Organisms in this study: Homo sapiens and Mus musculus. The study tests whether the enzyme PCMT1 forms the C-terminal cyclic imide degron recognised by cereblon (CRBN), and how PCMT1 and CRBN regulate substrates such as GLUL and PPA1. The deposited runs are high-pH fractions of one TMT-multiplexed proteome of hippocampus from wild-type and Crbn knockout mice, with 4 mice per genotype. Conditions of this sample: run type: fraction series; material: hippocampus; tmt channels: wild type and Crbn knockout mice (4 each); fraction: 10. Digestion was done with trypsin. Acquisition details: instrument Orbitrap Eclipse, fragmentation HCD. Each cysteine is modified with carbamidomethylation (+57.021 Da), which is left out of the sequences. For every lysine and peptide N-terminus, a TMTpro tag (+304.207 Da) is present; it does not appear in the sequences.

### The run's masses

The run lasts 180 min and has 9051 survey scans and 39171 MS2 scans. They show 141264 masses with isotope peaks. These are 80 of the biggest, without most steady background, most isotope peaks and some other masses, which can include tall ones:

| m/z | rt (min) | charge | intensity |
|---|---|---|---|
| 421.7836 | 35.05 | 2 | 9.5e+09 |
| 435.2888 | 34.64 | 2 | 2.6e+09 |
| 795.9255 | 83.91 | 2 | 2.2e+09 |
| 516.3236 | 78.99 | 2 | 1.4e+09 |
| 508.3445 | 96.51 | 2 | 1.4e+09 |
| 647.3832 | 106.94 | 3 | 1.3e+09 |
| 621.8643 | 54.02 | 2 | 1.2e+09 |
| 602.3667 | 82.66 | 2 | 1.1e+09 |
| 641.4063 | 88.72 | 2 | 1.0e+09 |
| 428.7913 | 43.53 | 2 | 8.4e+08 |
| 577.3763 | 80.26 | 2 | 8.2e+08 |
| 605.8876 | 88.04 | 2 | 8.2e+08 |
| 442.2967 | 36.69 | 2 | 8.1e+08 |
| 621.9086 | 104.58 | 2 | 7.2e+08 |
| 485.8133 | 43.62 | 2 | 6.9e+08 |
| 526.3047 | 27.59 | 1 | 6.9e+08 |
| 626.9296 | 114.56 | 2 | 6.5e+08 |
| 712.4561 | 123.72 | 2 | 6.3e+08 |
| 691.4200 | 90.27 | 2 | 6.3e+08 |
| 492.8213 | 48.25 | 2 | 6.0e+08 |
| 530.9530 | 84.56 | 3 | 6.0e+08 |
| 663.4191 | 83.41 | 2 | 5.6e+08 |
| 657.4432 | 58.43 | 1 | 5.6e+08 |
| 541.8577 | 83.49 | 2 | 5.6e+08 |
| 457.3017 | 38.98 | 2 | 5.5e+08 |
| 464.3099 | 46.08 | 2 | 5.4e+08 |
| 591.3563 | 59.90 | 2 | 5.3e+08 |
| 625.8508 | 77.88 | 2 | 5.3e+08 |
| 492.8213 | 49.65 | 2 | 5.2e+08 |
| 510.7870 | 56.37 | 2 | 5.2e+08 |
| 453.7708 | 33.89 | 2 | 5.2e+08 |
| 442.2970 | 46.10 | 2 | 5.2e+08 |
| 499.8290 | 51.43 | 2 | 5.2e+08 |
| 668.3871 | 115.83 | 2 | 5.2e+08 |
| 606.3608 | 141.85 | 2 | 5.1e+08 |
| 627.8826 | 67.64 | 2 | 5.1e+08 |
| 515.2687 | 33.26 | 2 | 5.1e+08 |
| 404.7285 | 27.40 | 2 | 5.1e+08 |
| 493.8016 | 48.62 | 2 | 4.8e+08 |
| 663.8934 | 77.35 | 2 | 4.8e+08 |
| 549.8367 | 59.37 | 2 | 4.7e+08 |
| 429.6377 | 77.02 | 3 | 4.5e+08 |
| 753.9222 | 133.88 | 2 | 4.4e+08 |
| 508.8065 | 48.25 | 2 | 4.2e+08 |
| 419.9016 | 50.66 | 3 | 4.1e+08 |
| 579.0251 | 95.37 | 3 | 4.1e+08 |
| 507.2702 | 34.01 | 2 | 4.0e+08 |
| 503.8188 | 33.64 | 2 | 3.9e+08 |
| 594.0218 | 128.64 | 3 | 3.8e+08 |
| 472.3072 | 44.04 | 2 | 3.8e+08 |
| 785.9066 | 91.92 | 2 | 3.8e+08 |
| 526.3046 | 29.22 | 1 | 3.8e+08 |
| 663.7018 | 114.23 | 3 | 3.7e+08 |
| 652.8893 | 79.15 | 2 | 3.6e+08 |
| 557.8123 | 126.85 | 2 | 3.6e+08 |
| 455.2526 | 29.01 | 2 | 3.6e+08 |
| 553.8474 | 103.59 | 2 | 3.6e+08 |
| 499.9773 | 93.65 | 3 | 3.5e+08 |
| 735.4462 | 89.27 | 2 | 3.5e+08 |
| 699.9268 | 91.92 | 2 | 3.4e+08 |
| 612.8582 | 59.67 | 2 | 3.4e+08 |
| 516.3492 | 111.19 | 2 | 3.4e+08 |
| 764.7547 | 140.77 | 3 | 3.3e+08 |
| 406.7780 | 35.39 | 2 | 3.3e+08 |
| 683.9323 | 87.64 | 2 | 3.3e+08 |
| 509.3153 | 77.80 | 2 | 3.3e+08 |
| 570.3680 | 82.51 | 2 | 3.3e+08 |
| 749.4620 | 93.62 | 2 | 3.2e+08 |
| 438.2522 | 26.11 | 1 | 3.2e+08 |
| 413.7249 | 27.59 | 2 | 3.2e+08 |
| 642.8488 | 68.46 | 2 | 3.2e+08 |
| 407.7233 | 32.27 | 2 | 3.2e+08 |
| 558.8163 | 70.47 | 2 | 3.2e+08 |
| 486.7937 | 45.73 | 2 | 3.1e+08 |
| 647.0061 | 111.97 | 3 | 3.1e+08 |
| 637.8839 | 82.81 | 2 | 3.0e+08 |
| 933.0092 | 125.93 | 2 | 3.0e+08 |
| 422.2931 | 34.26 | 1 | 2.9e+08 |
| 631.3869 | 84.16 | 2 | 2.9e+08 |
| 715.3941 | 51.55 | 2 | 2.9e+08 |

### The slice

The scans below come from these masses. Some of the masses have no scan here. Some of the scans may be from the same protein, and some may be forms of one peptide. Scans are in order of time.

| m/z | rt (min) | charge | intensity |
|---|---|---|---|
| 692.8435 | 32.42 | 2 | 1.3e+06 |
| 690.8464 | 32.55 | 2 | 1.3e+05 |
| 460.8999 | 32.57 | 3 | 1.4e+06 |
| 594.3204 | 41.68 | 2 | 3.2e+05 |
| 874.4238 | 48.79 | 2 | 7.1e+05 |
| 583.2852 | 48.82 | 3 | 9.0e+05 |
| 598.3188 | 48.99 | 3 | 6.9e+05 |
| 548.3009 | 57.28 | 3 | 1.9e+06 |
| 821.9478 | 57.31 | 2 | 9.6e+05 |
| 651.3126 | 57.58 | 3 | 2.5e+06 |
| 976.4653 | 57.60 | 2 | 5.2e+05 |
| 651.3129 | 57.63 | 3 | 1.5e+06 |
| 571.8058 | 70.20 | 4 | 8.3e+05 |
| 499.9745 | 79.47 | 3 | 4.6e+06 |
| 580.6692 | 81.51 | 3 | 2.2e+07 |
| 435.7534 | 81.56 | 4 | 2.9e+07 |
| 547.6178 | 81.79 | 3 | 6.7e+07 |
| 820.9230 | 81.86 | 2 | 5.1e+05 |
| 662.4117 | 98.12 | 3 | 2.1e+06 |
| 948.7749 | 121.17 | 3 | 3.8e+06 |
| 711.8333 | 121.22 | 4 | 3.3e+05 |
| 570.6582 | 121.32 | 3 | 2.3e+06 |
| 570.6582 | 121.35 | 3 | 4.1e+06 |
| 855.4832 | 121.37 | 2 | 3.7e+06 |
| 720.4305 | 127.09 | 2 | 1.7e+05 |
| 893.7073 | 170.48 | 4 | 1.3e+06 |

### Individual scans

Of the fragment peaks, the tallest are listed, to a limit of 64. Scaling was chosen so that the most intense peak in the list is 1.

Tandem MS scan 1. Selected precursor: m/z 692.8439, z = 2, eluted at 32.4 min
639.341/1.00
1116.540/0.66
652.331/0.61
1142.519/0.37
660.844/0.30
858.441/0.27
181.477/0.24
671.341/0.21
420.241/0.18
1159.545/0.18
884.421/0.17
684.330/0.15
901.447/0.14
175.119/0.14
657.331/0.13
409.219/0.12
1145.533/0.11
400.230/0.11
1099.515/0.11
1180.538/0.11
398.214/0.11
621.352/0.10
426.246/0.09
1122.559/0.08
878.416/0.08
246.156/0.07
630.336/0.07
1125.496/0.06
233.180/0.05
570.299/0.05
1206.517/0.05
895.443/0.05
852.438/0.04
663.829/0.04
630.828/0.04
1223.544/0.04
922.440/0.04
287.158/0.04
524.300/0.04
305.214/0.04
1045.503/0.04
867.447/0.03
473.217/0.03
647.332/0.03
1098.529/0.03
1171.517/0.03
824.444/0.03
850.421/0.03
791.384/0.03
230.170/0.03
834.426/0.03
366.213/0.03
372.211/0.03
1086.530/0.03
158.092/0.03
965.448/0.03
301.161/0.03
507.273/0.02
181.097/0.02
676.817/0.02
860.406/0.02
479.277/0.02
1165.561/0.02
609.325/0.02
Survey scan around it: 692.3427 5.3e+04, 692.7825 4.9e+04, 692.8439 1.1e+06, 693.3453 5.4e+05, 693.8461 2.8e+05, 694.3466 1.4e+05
Labelled peaks:
precursor-CH4SO 2+: 660.844
b1: 420.241
precursor-NH3 2+: 684.330
y9-CH4SO: 901.447
y1: 175.119
y7-CH4SO: 657.331
y4-CH4SO: 426.246
y8: 878.416
y2: 246.156
y6-CH4SO: 570.299
b6: 895.443
intact tag: 305.214
a6: 867.447
y4-NH3: 473.217
b3-NH3: 647.332
b5-NH3: 791.384
y1-NH3: 158.092
y9: 965.448
b2: 507.273
y8-H2O: 860.406
a2: 479.277
Peptide call: DSR(cit)SGSPM(ox)AR
ID confidence: outside chance
Close rivals: none
Source protein: Myelin basic protein (Mbp, P04370), if the peptide is right

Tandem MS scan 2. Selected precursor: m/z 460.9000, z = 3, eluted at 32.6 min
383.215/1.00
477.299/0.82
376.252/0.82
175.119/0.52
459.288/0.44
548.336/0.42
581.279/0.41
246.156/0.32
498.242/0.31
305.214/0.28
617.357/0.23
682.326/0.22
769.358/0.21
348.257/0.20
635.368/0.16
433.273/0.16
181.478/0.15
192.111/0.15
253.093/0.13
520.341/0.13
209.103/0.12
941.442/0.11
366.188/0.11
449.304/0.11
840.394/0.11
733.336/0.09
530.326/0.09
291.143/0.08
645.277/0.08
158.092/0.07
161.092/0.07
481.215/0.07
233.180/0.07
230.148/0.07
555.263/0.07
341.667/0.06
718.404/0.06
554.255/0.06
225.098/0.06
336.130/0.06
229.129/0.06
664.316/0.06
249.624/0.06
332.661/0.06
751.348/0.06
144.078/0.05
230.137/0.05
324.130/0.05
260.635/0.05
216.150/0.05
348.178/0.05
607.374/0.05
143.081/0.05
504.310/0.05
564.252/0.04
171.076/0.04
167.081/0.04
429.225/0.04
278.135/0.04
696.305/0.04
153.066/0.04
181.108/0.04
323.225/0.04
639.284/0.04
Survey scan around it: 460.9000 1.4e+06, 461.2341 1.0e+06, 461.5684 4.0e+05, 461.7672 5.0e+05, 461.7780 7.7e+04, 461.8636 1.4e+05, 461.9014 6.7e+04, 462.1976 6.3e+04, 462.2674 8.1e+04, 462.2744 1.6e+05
Labelled peaks:
y3: 383.215
b2: 477.299
b1: 376.252
y1: 175.119
b2-H2O: 459.288
b3: 548.336
y5-CH4SO: 581.279
y2: 246.156
y4: 498.242
intact tag: 305.214
b4-H2O: 617.357
y6-CH4SO: 682.326
y7-CH4SO: 769.358
a1: 348.257
b4: 635.368
y3 2+: 192.111
internal DH: 253.093
a3: 520.341
internal HA: 209.103
y9-CH4SO: 941.442
y3-NH3: 366.188
a2: 449.304
y8-CH4SO: 840.394
b3-H2O: 530.326
y5: 645.277
y1-NH3: 158.092
y4-NH3: 481.215
b5-H2O: 718.404
internal DH-CO: 225.098
y2-NH3: 229.129
y4 2+: 249.624
internal DHA: 324.130
a4: 607.374
internal HA-CO: 181.108
Peptide call: ATASTM(ox)DHAR
ID confidence: secure
Close rivals: none
Source protein: Myelin basic protein (Mbp, P04370)

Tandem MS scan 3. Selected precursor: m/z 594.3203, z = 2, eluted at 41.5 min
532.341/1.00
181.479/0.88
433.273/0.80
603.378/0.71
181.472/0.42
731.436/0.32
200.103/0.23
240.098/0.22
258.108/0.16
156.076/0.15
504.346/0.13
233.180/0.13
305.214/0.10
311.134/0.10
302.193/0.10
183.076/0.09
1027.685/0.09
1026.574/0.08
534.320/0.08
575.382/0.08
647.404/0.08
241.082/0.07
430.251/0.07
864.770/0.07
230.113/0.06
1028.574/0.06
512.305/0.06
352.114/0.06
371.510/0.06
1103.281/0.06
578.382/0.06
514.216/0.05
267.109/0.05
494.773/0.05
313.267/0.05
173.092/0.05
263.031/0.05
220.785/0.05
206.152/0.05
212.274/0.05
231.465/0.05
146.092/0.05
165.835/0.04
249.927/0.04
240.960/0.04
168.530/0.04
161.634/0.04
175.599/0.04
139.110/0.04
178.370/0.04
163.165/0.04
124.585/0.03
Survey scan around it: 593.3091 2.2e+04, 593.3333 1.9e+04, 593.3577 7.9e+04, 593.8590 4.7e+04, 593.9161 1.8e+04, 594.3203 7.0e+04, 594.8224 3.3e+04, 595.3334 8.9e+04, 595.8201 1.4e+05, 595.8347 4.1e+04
Labelled peaks: nothing assigned
Peptide call: no reliable match

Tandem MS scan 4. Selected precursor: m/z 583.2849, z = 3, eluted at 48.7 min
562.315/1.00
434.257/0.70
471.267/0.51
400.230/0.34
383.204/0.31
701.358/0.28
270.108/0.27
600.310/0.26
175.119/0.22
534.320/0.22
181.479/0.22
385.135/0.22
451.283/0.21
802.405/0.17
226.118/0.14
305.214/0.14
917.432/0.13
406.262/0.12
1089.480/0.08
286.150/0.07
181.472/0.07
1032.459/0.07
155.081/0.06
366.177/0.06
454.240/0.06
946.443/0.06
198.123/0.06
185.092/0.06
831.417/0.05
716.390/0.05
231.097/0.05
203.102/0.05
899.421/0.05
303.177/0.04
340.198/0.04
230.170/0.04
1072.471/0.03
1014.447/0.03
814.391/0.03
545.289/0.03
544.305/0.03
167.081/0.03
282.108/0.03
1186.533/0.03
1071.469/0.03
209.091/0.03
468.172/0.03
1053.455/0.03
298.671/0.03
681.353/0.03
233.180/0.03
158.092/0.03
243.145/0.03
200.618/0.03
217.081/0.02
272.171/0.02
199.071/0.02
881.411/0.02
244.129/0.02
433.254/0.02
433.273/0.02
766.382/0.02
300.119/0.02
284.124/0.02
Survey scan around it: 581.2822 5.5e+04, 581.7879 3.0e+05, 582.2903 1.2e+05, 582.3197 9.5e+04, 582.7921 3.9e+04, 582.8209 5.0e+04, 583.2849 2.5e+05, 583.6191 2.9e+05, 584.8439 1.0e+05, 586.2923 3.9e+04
Labelled peaks:
b2: 562.315
b1: 434.257
y4: 471.267
y3: 400.230
y3-NH3: 383.204
y6: 701.358
internal PGD: 270.108
y5: 600.310
y1: 175.119
a2: 534.320
internal PGDD: 385.135
y7: 802.405
internal QP: 226.118
intact tag: 305.214
y8: 917.432
a1: 406.262
y10: 1089.480
y2-NH3: 286.150
y9: 1032.459
internal PG: 155.081
y4-NH3: 454.240
b6: 946.443
internal QP-CO: 198.123
internal TT-H2O: 185.092
b5: 831.417
b4: 716.390
internal TE: 231.097
internal TT: 203.102
y8-H2O: 899.421
y2: 303.177
y10-H2O 13C: 1072.471
y9-H2O: 1014.447
b5-NH3: 814.391
b2-NH3: 545.289
b2-H2O: 544.305
y11: 1186.533
y10-H2O: 1071.469
y1-NH3: 158.092
y3 2+: 200.618
internal DT: 217.081
internal DT-H2O: 199.071
Peptide call: EQPGDDTTEAPQR
ID confidence: secure
Close rivals: none
Source protein: Protein OS-9 (Os9, Q8K2C7)

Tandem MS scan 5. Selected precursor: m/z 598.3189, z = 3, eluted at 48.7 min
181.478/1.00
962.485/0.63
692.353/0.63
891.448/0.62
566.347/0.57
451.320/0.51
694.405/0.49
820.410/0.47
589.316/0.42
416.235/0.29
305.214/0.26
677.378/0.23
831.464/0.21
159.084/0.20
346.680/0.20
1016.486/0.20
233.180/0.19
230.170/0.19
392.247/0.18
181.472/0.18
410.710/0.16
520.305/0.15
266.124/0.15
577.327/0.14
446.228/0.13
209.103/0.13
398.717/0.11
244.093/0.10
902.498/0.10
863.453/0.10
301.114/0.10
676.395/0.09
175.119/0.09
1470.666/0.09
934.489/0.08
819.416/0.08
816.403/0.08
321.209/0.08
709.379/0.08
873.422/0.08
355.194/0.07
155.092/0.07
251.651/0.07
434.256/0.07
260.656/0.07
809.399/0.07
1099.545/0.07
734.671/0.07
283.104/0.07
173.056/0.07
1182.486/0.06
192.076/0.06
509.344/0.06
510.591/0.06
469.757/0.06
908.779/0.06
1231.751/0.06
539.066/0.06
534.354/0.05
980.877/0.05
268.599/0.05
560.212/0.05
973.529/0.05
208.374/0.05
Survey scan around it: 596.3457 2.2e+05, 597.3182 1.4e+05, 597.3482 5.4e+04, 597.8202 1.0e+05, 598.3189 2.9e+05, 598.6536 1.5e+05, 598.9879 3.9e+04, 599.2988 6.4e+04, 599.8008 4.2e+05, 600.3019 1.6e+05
Labelled peaks:
b7: 962.485
b4: 692.353
b6: 891.448
y2: 566.347
y1: 451.320
y3: 694.405
b5: 820.410
y4 2+: 416.235
intact tag: 305.214
y3-NH3: 677.378
y4: 831.464
b1: 392.247
b2: 520.305
internal HQ: 266.124
b3: 577.327
internal AH: 209.103
internal DQ: 244.093
y5: 902.498
a6: 863.453
internal QGD: 301.114
y3-H2O: 676.395
a7: 934.489
b8: 1099.545
internal GD: 173.056
y6: 973.529
Peptide call: SQGDQAAHQDK
ID confidence: secure
Close rivals: none
Source protein: NHS-like protein 1 (Nhsl1, Q8CAF4)

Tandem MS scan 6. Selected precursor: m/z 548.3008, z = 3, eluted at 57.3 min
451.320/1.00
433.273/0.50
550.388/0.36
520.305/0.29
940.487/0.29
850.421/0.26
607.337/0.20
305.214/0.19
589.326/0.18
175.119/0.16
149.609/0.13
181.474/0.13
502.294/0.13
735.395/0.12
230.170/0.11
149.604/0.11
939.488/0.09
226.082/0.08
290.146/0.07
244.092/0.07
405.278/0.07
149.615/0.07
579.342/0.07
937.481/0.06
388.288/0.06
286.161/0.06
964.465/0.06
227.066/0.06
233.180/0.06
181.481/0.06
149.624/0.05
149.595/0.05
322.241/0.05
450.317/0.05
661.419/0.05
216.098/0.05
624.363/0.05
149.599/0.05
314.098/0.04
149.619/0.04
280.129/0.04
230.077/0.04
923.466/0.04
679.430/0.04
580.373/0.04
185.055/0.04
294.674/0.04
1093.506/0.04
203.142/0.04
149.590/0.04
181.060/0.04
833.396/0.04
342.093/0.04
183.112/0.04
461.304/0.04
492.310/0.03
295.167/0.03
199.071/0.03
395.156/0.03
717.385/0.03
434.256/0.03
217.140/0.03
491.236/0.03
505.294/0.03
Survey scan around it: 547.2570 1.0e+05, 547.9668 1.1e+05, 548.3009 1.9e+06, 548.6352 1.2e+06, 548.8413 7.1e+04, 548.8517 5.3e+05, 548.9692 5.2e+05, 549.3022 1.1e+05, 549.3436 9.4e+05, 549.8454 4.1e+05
Labelled peaks:
y1: 451.320
b1: 433.273
y2: 550.388
b2: 520.305
b5: 850.421
b3: 607.337
intact tag: 305.214
b3-H2O: 589.326
b2-H2O: 502.294
b4: 735.395
internal QD: 244.092
a1: 405.278
a3: 579.342
b6: 964.465
y3-H2O: 661.419
internal SQ: 216.098
internal DN: 230.077
y3: 679.430
b7: 1093.506
b5-NH3: 833.396
a2: 492.310
b4-H2O: 717.385
Peptide call: QSSQDNEVK
ID confidence: secure
Close rivals: none
Source protein: Peptidyl-prolyl cis-trans isomerase G (Ppig, A2AR02)

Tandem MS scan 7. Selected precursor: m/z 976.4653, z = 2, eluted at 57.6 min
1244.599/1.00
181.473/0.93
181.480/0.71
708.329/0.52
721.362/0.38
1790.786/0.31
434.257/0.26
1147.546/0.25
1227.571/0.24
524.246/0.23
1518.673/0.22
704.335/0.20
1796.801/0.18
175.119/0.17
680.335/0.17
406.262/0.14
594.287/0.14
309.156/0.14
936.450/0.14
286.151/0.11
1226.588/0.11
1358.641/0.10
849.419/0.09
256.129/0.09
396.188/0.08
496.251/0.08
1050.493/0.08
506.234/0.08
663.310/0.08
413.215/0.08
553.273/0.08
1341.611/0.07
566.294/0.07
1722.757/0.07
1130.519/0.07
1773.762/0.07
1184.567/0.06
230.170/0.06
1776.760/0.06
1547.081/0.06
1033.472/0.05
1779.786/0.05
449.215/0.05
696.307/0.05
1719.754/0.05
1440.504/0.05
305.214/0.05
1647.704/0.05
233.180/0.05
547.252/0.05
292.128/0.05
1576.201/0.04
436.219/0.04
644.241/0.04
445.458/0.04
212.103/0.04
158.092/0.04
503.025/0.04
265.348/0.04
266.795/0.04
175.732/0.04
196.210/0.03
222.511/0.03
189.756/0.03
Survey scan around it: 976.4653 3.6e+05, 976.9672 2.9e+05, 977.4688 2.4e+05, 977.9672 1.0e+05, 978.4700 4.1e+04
Labelled peaks:
y11: 1244.599
b3: 708.329
y6: 721.362
b1: 434.257
y10: 1147.546
y11-NH3: 1227.571
internal PPNSQ: 524.246
y13: 1518.673
y6-NH3: 704.335
y1: 175.119
a3: 680.335
a1: 406.262
b2: 594.287
internal NPP: 309.156
y8: 936.450
y2-NH3: 286.151
y11-H2O: 1226.588
y12: 1358.641
y7: 849.419
internal PAS: 256.129
internal PPNS: 396.188
y9: 1050.493
y4: 553.273
y12-NH3: 1341.611
a2: 566.294
y10-NH3: 1130.519
y9-NH3: 1033.472
y3-NH3: 449.215
intact tag: 305.214
internal PASYQ: 547.252
internal YQ: 292.128
internal NP: 212.103
y1-NH3: 158.092
Peptide call: ECNPPNSQPASYQR
ID confidence: secure
Close rivals: none
Source protein: Peptidyl-prolyl cis-trans isomerase G (Ppig, A2AR02)

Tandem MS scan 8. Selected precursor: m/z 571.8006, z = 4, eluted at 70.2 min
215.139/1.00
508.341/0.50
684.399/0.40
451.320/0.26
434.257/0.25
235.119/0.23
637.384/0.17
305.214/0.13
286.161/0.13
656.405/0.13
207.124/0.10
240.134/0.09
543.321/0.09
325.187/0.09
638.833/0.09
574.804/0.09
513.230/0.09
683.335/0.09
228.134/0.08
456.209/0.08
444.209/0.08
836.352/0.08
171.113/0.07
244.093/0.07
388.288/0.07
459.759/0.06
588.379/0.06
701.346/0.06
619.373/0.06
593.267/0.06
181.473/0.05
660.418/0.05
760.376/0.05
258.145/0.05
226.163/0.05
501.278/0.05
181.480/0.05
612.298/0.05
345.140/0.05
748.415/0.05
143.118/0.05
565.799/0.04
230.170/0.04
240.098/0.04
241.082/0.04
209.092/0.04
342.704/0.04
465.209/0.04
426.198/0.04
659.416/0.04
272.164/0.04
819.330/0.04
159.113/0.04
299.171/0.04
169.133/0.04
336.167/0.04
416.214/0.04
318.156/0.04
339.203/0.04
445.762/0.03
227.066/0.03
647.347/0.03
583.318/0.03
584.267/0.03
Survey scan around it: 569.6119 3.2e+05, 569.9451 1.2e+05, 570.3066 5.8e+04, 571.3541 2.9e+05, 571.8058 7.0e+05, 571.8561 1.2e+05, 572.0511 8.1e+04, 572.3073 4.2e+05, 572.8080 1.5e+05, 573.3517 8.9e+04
Labelled peaks:
y2: 508.341
b3: 684.399
y1: 451.320
b1: 434.257
internal PH: 235.119
y3: 637.384
intact tag: 305.214
b2 2+: 286.161
a3: 656.405
internal PH-CO: 207.124
a2: 543.321
b8 2+: 638.833
b7 2+: 574.804
internal QD: 244.093
b5 2+: 459.759
y3-H2O: 619.373
internal PHTEQ: 593.267
b10 2+: 760.376
y1 2+: 226.163
b6-H2O 2+: 501.278
y4-NH3: 748.415
b7-H2O 2+: 565.799
b3 2+: 342.704
internal PHTE: 465.209
internal PHT: 336.167
internal PHT-H2O: 318.156
Peptide call: EHIPHTEQQDQEGK
ID confidence: secure
Close rivals: none
Source protein: SPARC-like protein 1 (Sparcl1, P70663)

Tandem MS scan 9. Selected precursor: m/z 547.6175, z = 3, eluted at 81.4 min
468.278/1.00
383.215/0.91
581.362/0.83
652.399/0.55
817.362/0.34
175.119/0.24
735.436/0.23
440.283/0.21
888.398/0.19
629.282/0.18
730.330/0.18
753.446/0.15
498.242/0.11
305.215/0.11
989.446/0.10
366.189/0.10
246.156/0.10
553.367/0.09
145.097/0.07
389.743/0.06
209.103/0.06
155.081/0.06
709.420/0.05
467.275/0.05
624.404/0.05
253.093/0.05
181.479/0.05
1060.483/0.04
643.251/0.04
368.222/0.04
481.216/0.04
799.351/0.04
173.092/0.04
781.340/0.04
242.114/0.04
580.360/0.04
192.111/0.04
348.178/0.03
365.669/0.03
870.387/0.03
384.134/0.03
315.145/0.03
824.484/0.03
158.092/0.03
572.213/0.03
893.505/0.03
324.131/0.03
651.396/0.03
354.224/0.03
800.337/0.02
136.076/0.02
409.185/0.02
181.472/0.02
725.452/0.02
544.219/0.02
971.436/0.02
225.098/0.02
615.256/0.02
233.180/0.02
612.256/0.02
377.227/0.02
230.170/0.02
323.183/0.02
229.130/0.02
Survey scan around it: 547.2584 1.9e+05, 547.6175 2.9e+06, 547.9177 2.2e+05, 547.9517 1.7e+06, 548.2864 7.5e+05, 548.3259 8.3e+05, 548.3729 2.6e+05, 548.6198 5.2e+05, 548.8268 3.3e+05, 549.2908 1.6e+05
Compared with scan 2, the neutral mass is about 260.15 Da heavier. Shared peaks include that scan's y1, y2, y3, y3 2+ and y4.
Labelled peaks:
b1: 468.278
y3: 383.215
b2: 581.362
b3: 652.399
y7: 817.362
y1: 175.119
b4-H2O: 735.436
a1: 440.283
y8: 888.398
y5: 629.282
y6: 730.330
b4: 753.446
y4: 498.242
intact tag: 305.215
y9: 989.446
y3-NH3: 366.189
y2: 246.156
a2: 553.367
internal AT-CO: 145.097
internal HA: 209.103
internal AT-H2O: 155.081
a3: 624.404
internal DH: 253.093
y10: 1060.483
y4-NH3: 481.216
y7-H2O: 799.351
internal AT: 173.092
y3 2+: 192.111
y6 2+: 365.669
y8-H2O: 870.387
internal MDH: 384.134
y5 2+: 315.145
b5: 824.484
y1-NH3: 158.092
b6-H2O: 893.505
internal DHA: 324.131
y7-NH3: 800.337
immonium Y: 136.076
y7 2+: 409.185
a4: 725.452
y9-H2O: 971.436
internal DH-CO: 225.098
y5-NH3: 612.256
y2-NH3: 229.130
Peptide call: YLATASTMDHAR
ID confidence: secure
Close rivals: none
Source protein: Myelin basic protein (Mbp, P04370)

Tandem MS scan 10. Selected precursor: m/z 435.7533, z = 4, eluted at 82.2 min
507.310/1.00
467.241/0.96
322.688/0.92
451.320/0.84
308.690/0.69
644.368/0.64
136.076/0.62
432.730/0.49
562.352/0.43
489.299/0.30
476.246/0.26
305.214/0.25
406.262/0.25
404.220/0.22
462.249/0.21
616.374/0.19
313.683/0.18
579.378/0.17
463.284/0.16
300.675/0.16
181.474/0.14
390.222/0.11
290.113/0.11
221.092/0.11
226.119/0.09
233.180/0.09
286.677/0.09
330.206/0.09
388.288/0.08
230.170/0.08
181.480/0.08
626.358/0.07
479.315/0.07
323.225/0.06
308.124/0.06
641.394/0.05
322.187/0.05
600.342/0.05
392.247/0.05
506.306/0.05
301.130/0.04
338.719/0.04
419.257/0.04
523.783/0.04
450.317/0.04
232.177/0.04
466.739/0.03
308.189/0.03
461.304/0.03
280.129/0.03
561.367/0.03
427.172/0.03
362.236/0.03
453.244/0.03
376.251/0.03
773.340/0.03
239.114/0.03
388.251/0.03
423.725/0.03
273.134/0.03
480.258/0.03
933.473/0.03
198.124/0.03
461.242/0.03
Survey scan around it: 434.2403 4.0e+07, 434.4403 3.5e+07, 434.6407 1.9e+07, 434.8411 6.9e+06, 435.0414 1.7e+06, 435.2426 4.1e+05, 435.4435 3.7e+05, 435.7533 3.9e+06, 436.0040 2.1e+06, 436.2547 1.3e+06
Labelled peaks:
b2: 507.310
b6-H2O 2+: 467.241
b3 2+: 322.688
y1: 451.320
b3: 644.368
immonium Y: 136.076
b5 2+: 432.730
y2-NH3: 562.352
b2-H2O: 489.299
b6 2+: 476.246
intact tag: 305.214
b1: 406.262
b4 2+: 404.220
a3: 616.374
b3-H2O 2+: 313.683
y2: 579.378
internal YGS-H2O: 290.113
internal YG: 221.092
internal PQ: 226.119
y3-NH3 2+: 330.206
b3-H2O: 626.358
a2: 479.315
internal YGS: 308.124
internal HY: 301.130
y3 2+: 338.719
b7-H2O 2+: 523.783
y2-H2O: 561.367
internal TH: 239.114
b5-H2O 2+: 423.725
internal HY-CO: 273.134
b6-H2O: 933.473
internal PQ-CO: 198.124
Peptide call: TTHYGSLPQK
ID confidence: secure
Close rivals: none
Source protein: Myelin basic protein (Mbp, P04370)

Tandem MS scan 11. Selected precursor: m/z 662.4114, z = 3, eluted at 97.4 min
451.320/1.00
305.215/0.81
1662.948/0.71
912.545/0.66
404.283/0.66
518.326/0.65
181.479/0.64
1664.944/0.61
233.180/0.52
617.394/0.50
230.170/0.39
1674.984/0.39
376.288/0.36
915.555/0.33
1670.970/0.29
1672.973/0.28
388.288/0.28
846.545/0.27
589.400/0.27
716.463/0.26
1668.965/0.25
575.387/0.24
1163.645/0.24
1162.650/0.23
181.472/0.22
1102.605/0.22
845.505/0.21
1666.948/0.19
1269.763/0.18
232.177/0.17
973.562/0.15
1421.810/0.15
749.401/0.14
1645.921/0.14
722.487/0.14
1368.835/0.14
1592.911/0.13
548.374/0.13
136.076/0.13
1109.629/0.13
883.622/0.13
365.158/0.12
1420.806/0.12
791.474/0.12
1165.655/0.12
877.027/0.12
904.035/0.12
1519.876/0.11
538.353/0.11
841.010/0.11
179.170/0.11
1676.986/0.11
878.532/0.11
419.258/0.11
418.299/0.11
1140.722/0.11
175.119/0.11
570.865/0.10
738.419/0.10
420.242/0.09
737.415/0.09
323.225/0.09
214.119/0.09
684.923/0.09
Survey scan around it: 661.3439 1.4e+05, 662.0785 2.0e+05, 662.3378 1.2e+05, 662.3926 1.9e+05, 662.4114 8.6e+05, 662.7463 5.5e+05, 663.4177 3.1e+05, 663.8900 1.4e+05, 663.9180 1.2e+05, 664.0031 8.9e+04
Labelled peaks:
y1: 451.320
intact tag: 305.215
b3: 617.394
a3: 589.400
b5: 845.505
b6: 973.562
y6: 1368.835
y4: 1140.722
y4 2+: 570.865
y6 2+: 684.923
Peptide call: ALQDIQKEK
ID confidence: favoured
Close rivals: none
Source protein: Early endosome antigen 1 (EEA1, Q15075, Homo sapiens), if the peptide is right

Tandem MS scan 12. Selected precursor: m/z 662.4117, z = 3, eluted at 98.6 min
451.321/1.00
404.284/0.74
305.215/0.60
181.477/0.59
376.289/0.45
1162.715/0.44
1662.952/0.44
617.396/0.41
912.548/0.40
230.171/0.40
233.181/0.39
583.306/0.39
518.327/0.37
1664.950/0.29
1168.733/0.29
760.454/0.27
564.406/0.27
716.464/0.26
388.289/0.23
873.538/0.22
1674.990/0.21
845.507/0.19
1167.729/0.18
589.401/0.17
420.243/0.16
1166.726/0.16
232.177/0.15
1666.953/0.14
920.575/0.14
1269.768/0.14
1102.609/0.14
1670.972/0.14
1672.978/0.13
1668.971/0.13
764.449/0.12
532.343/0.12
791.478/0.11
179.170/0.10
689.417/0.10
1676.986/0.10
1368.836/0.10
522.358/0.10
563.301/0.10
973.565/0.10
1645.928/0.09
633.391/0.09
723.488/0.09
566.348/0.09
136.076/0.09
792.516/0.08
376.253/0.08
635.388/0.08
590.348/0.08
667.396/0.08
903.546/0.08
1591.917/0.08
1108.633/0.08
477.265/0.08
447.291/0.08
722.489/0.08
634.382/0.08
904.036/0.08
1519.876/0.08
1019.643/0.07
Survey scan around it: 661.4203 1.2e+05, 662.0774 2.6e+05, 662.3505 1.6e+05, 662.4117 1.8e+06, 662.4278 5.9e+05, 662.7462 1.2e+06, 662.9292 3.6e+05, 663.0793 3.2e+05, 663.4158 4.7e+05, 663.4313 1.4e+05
Labelled peaks:
y1: 451.321
intact tag: 305.215
b3: 617.396
b5: 845.507
a3: 589.401
y6: 1368.836
b6: 973.565
b1: 376.253
Peptide call: ALQDIQKEK
ID confidence: probable
Close rivals: none
Source protein: Early endosome antigen 1 (EEA1, Q15075, Homo sapiens)

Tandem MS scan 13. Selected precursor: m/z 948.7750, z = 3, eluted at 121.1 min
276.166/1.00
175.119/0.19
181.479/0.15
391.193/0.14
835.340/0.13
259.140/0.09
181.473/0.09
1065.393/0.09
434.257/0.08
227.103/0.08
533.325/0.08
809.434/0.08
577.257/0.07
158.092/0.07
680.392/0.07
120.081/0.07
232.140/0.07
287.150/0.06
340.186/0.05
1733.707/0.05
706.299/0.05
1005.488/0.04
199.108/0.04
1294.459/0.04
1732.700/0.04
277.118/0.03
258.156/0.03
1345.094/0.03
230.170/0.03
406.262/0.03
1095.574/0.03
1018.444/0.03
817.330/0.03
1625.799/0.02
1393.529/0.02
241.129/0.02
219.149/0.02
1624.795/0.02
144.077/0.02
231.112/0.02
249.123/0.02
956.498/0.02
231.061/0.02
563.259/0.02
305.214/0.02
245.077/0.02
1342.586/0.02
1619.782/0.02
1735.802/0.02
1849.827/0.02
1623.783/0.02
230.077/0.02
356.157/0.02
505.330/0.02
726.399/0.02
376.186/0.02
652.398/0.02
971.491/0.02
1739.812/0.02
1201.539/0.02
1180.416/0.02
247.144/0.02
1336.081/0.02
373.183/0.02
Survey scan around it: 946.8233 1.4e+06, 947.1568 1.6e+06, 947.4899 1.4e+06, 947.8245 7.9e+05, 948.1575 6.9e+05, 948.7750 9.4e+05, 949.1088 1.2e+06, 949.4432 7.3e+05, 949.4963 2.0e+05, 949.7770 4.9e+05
Labelled peaks:
y2: 276.166
y1: 175.119
y3: 391.193
y7: 835.340
y2-NH3: 259.140
y9: 1065.393
b1: 434.257
internal PE: 227.103
b2: 533.325
b4: 809.434
y5: 577.257
y1-NH3: 158.092
b3: 680.392
immonium F: 120.081
internal PEL: 340.186
y15 13C: 1733.707
y6: 706.299
b14 2+: 1005.488
internal PE-CO: 199.108
y11: 1294.459
y15: 1732.700
internal FE: 277.118
y2-H2O: 258.156
a1: 406.262
b6-NH3: 1095.574
y17 2+: 1018.444
y7-H2O: 817.330
y12: 1393.529
internal VF-CO: 219.149
internal FE-CO: 249.123
b5: 956.498
internal DD: 231.061
intact tag: 305.214
internal DE: 245.077
internal ND: 230.077
a2: 505.330
b9 2+: 726.399
internal VFE: 376.186
a3: 652.398
y10: 1180.416
internal VF: 247.144
y3-H2O: 373.183
Peptide call: EVFEFRPELVNDDDEEADDTR
ID confidence: secure
Close rivals: none
Source protein: Zinc finger CCCH domain-containing protein 15 (Zc3h15, Q3TIV5)

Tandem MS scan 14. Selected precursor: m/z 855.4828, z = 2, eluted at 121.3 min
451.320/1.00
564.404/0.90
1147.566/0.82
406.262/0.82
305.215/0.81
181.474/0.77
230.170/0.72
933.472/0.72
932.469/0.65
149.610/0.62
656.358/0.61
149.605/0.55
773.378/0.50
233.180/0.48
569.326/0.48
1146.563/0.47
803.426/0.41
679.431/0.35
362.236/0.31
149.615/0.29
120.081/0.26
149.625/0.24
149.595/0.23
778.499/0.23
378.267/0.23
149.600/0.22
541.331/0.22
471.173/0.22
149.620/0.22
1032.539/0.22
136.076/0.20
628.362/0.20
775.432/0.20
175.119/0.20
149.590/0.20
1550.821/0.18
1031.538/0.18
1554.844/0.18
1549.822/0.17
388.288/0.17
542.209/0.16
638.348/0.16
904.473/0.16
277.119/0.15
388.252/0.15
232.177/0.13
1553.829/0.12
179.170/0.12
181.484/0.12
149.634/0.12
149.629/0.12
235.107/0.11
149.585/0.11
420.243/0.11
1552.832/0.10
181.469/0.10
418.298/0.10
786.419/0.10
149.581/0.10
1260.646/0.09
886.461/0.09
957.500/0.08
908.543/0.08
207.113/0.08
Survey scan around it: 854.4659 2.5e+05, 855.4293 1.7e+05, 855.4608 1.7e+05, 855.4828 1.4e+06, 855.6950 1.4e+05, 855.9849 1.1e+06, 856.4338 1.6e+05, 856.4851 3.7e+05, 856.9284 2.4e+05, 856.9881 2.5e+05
Labelled peaks:
y1: 451.320
y2: 564.404
b1: 406.262
intact tag: 305.215
b5 13C: 933.472
b5: 932.469
b3: 656.358
b2: 569.326
b7: 1146.563
b4: 803.426
y3: 679.431
immonium F: 120.081
y4: 778.499
a1: 378.267
a2: 541.331
b6 13C: 1032.539
immonium Y: 136.076
a3: 628.362
a4: 775.432
b6: 1031.538
b3-H2O: 638.348
a5: 904.473
Peptide call: TYSFEVDLK
ID confidence: secure
Close rivals: none
Source protein: SPARC-like protein 1 (Sparcl1, P70663)

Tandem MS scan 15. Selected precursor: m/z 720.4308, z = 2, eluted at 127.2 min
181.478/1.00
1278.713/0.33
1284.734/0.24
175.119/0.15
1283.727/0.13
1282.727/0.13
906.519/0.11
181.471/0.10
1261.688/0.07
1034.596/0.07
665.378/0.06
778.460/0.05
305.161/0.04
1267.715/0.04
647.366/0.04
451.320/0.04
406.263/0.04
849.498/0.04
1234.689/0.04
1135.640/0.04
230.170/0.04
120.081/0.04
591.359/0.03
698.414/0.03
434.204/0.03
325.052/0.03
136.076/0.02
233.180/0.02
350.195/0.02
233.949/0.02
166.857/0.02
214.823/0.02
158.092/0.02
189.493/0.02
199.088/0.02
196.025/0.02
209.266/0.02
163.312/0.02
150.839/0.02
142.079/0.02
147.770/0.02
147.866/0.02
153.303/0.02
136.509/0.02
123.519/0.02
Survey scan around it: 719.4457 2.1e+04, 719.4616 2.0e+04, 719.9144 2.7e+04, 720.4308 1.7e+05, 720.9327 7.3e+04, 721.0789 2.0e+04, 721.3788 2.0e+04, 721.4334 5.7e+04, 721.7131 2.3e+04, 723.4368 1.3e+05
Labelled peaks:
y1: 175.119
b7: 906.519
y10: 1034.596
b4: 665.378
b5: 778.460
y2-NH3: 305.161
b4-H2O: 647.366
b1: 406.263
b6: 849.498
immonium F: 120.081
y5: 591.359
y1-NH3: 158.092
Peptide call: TGTTIAGLVFR
ID confidence: secure
Close rivals: none
Source protein: Proteasome subunit beta type-10 (Psmb10, O35955)

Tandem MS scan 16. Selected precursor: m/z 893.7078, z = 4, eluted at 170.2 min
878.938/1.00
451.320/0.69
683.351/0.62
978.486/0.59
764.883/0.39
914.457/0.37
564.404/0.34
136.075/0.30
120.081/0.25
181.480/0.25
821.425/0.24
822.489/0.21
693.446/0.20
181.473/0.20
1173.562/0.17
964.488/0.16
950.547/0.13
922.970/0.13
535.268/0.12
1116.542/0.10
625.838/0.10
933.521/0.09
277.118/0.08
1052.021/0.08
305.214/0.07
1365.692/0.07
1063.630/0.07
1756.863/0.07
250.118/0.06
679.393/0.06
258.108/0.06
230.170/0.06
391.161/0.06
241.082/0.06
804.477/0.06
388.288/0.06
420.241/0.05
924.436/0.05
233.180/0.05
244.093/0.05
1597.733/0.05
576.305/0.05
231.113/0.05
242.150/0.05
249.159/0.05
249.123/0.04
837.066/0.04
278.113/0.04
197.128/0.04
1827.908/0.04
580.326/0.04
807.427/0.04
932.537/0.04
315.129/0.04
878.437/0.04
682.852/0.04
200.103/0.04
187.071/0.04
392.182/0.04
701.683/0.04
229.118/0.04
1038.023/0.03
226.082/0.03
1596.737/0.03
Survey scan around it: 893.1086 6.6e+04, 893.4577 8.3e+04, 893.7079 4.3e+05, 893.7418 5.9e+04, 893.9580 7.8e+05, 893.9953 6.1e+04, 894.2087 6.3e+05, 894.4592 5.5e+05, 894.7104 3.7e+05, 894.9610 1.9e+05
Labelled peaks:
b12 2+: 878.938
y1: 451.320
b9 2+: 683.351
b14 2+: 978.486
b10 2+: 764.883
b13 2+: 914.457
y2: 564.404
immonium Y: 136.075
immonium F: 120.081
b11 2+: 821.425
y4: 822.489
y3: 693.446
b17 2+: 1173.562
y5: 950.547
b2: 535.268
b16 2+: 1116.542
b8 2+: 625.838
y5-NH3: 933.521
internal FE: 277.118
b15 2+: 1052.021
intact tag: 305.214
b9: 1365.692
y6: 1063.630
b12: 1756.863
internal NY-CO: 250.118
internal QE: 258.108
internal FEN: 391.161
y4-H2O: 804.477
b1: 420.241
b5-NH3: 924.436
internal EN: 244.093
b7 2+: 576.305
internal LQ: 242.150
internal FE-CO: 249.123
internal NY: 278.113
b13: 1827.908
y5-H2O: 932.537
internal DAQ: 315.129
internal AQ: 200.103
internal DA: 187.071
internal DYI: 392.182
internal ID: 229.118
internal EN-H2O: 226.082
Peptide call: DDSYRPIVDYIDAQFENYLQEELK
ID confidence: secure
Close rivals: none
Source protein: Septin-8 (Septin8, Q8CHH9)

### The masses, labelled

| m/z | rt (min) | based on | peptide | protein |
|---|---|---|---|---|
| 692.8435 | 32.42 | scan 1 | DSR(cit)SGSPM(ox)AR (only a guess) | Mbp, if the peptide is right |
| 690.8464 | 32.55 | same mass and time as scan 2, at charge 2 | ATASTM(ox)DHAR | Mbp |
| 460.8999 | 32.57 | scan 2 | ATASTM(ox)DHAR | Mbp |
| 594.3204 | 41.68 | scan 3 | unknown | - |
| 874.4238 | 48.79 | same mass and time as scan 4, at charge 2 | EQPGDDTTEAPQR | Os9 |
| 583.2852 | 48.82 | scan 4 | EQPGDDTTEAPQR | Os9 |
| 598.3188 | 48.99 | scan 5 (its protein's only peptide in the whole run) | SQGDQAAHQDK | Nhsl1 (rests on one peptide) |
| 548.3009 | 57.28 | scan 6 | QSSQDNEVK | Ppig |
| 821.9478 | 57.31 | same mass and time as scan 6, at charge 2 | QSSQDNEVK | Ppig |
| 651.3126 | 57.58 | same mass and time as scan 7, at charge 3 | ECNPPNSQPASYQR | Ppig |
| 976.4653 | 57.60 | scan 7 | ECNPPNSQPASYQR | Ppig |
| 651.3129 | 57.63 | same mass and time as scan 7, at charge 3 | ECNPPNSQPASYQR | Ppig |
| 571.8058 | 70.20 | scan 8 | EHIPHTEQQDQEGK | Sparcl1 |
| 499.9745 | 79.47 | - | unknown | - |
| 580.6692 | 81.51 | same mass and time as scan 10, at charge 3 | TTHYGSLPQK | Mbp |
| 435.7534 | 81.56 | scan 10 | TTHYGSLPQK | Mbp |
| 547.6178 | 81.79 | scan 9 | YLATASTMDHAR | Mbp |
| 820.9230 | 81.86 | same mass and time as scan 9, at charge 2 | YLATASTMDHAR | Mbp |
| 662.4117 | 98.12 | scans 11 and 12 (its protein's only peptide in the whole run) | ALQDIQKEK | EEA1 (rests on one peptide) |
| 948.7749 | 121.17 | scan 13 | EVFEFRPELVNDDDEEADDTR | Zc3h15 |
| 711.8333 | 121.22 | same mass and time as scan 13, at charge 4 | EVFEFRPELVNDDDEEADDTR | Zc3h15 |
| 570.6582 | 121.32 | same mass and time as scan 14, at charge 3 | TYSFEVDLK | Sparcl1 |
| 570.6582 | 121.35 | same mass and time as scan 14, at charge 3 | TYSFEVDLK | Sparcl1 |
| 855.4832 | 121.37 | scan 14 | TYSFEVDLK | Sparcl1 |
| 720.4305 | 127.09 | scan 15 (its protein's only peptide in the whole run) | TGTTIAGLVFR | Psmb10 (rests on one peptide) |
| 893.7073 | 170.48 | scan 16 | DDSYRPIVDYIDAQFENYLQEELK | Septin8 |

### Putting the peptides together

- Scans 2, 9 and 10: 3 peptides of Myelin basic protein (Mbp, P04370). These scans cover residues 146-157 and 196-205 of its 250 residues. Scan 1 may belong here too.
- Scans 6 and 7: 2 peptides of Peptidyl-prolyl cis-trans isomerase G (Ppig, A2AR02). These scans cover residues 307-320 and 692-700 of its 752 residues.
- Scans 8 and 14: 2 peptides of SPARC-like protein 1 (Sparcl1, P70663). These scans cover residues 84-92 and 285-298 of its 650 residues.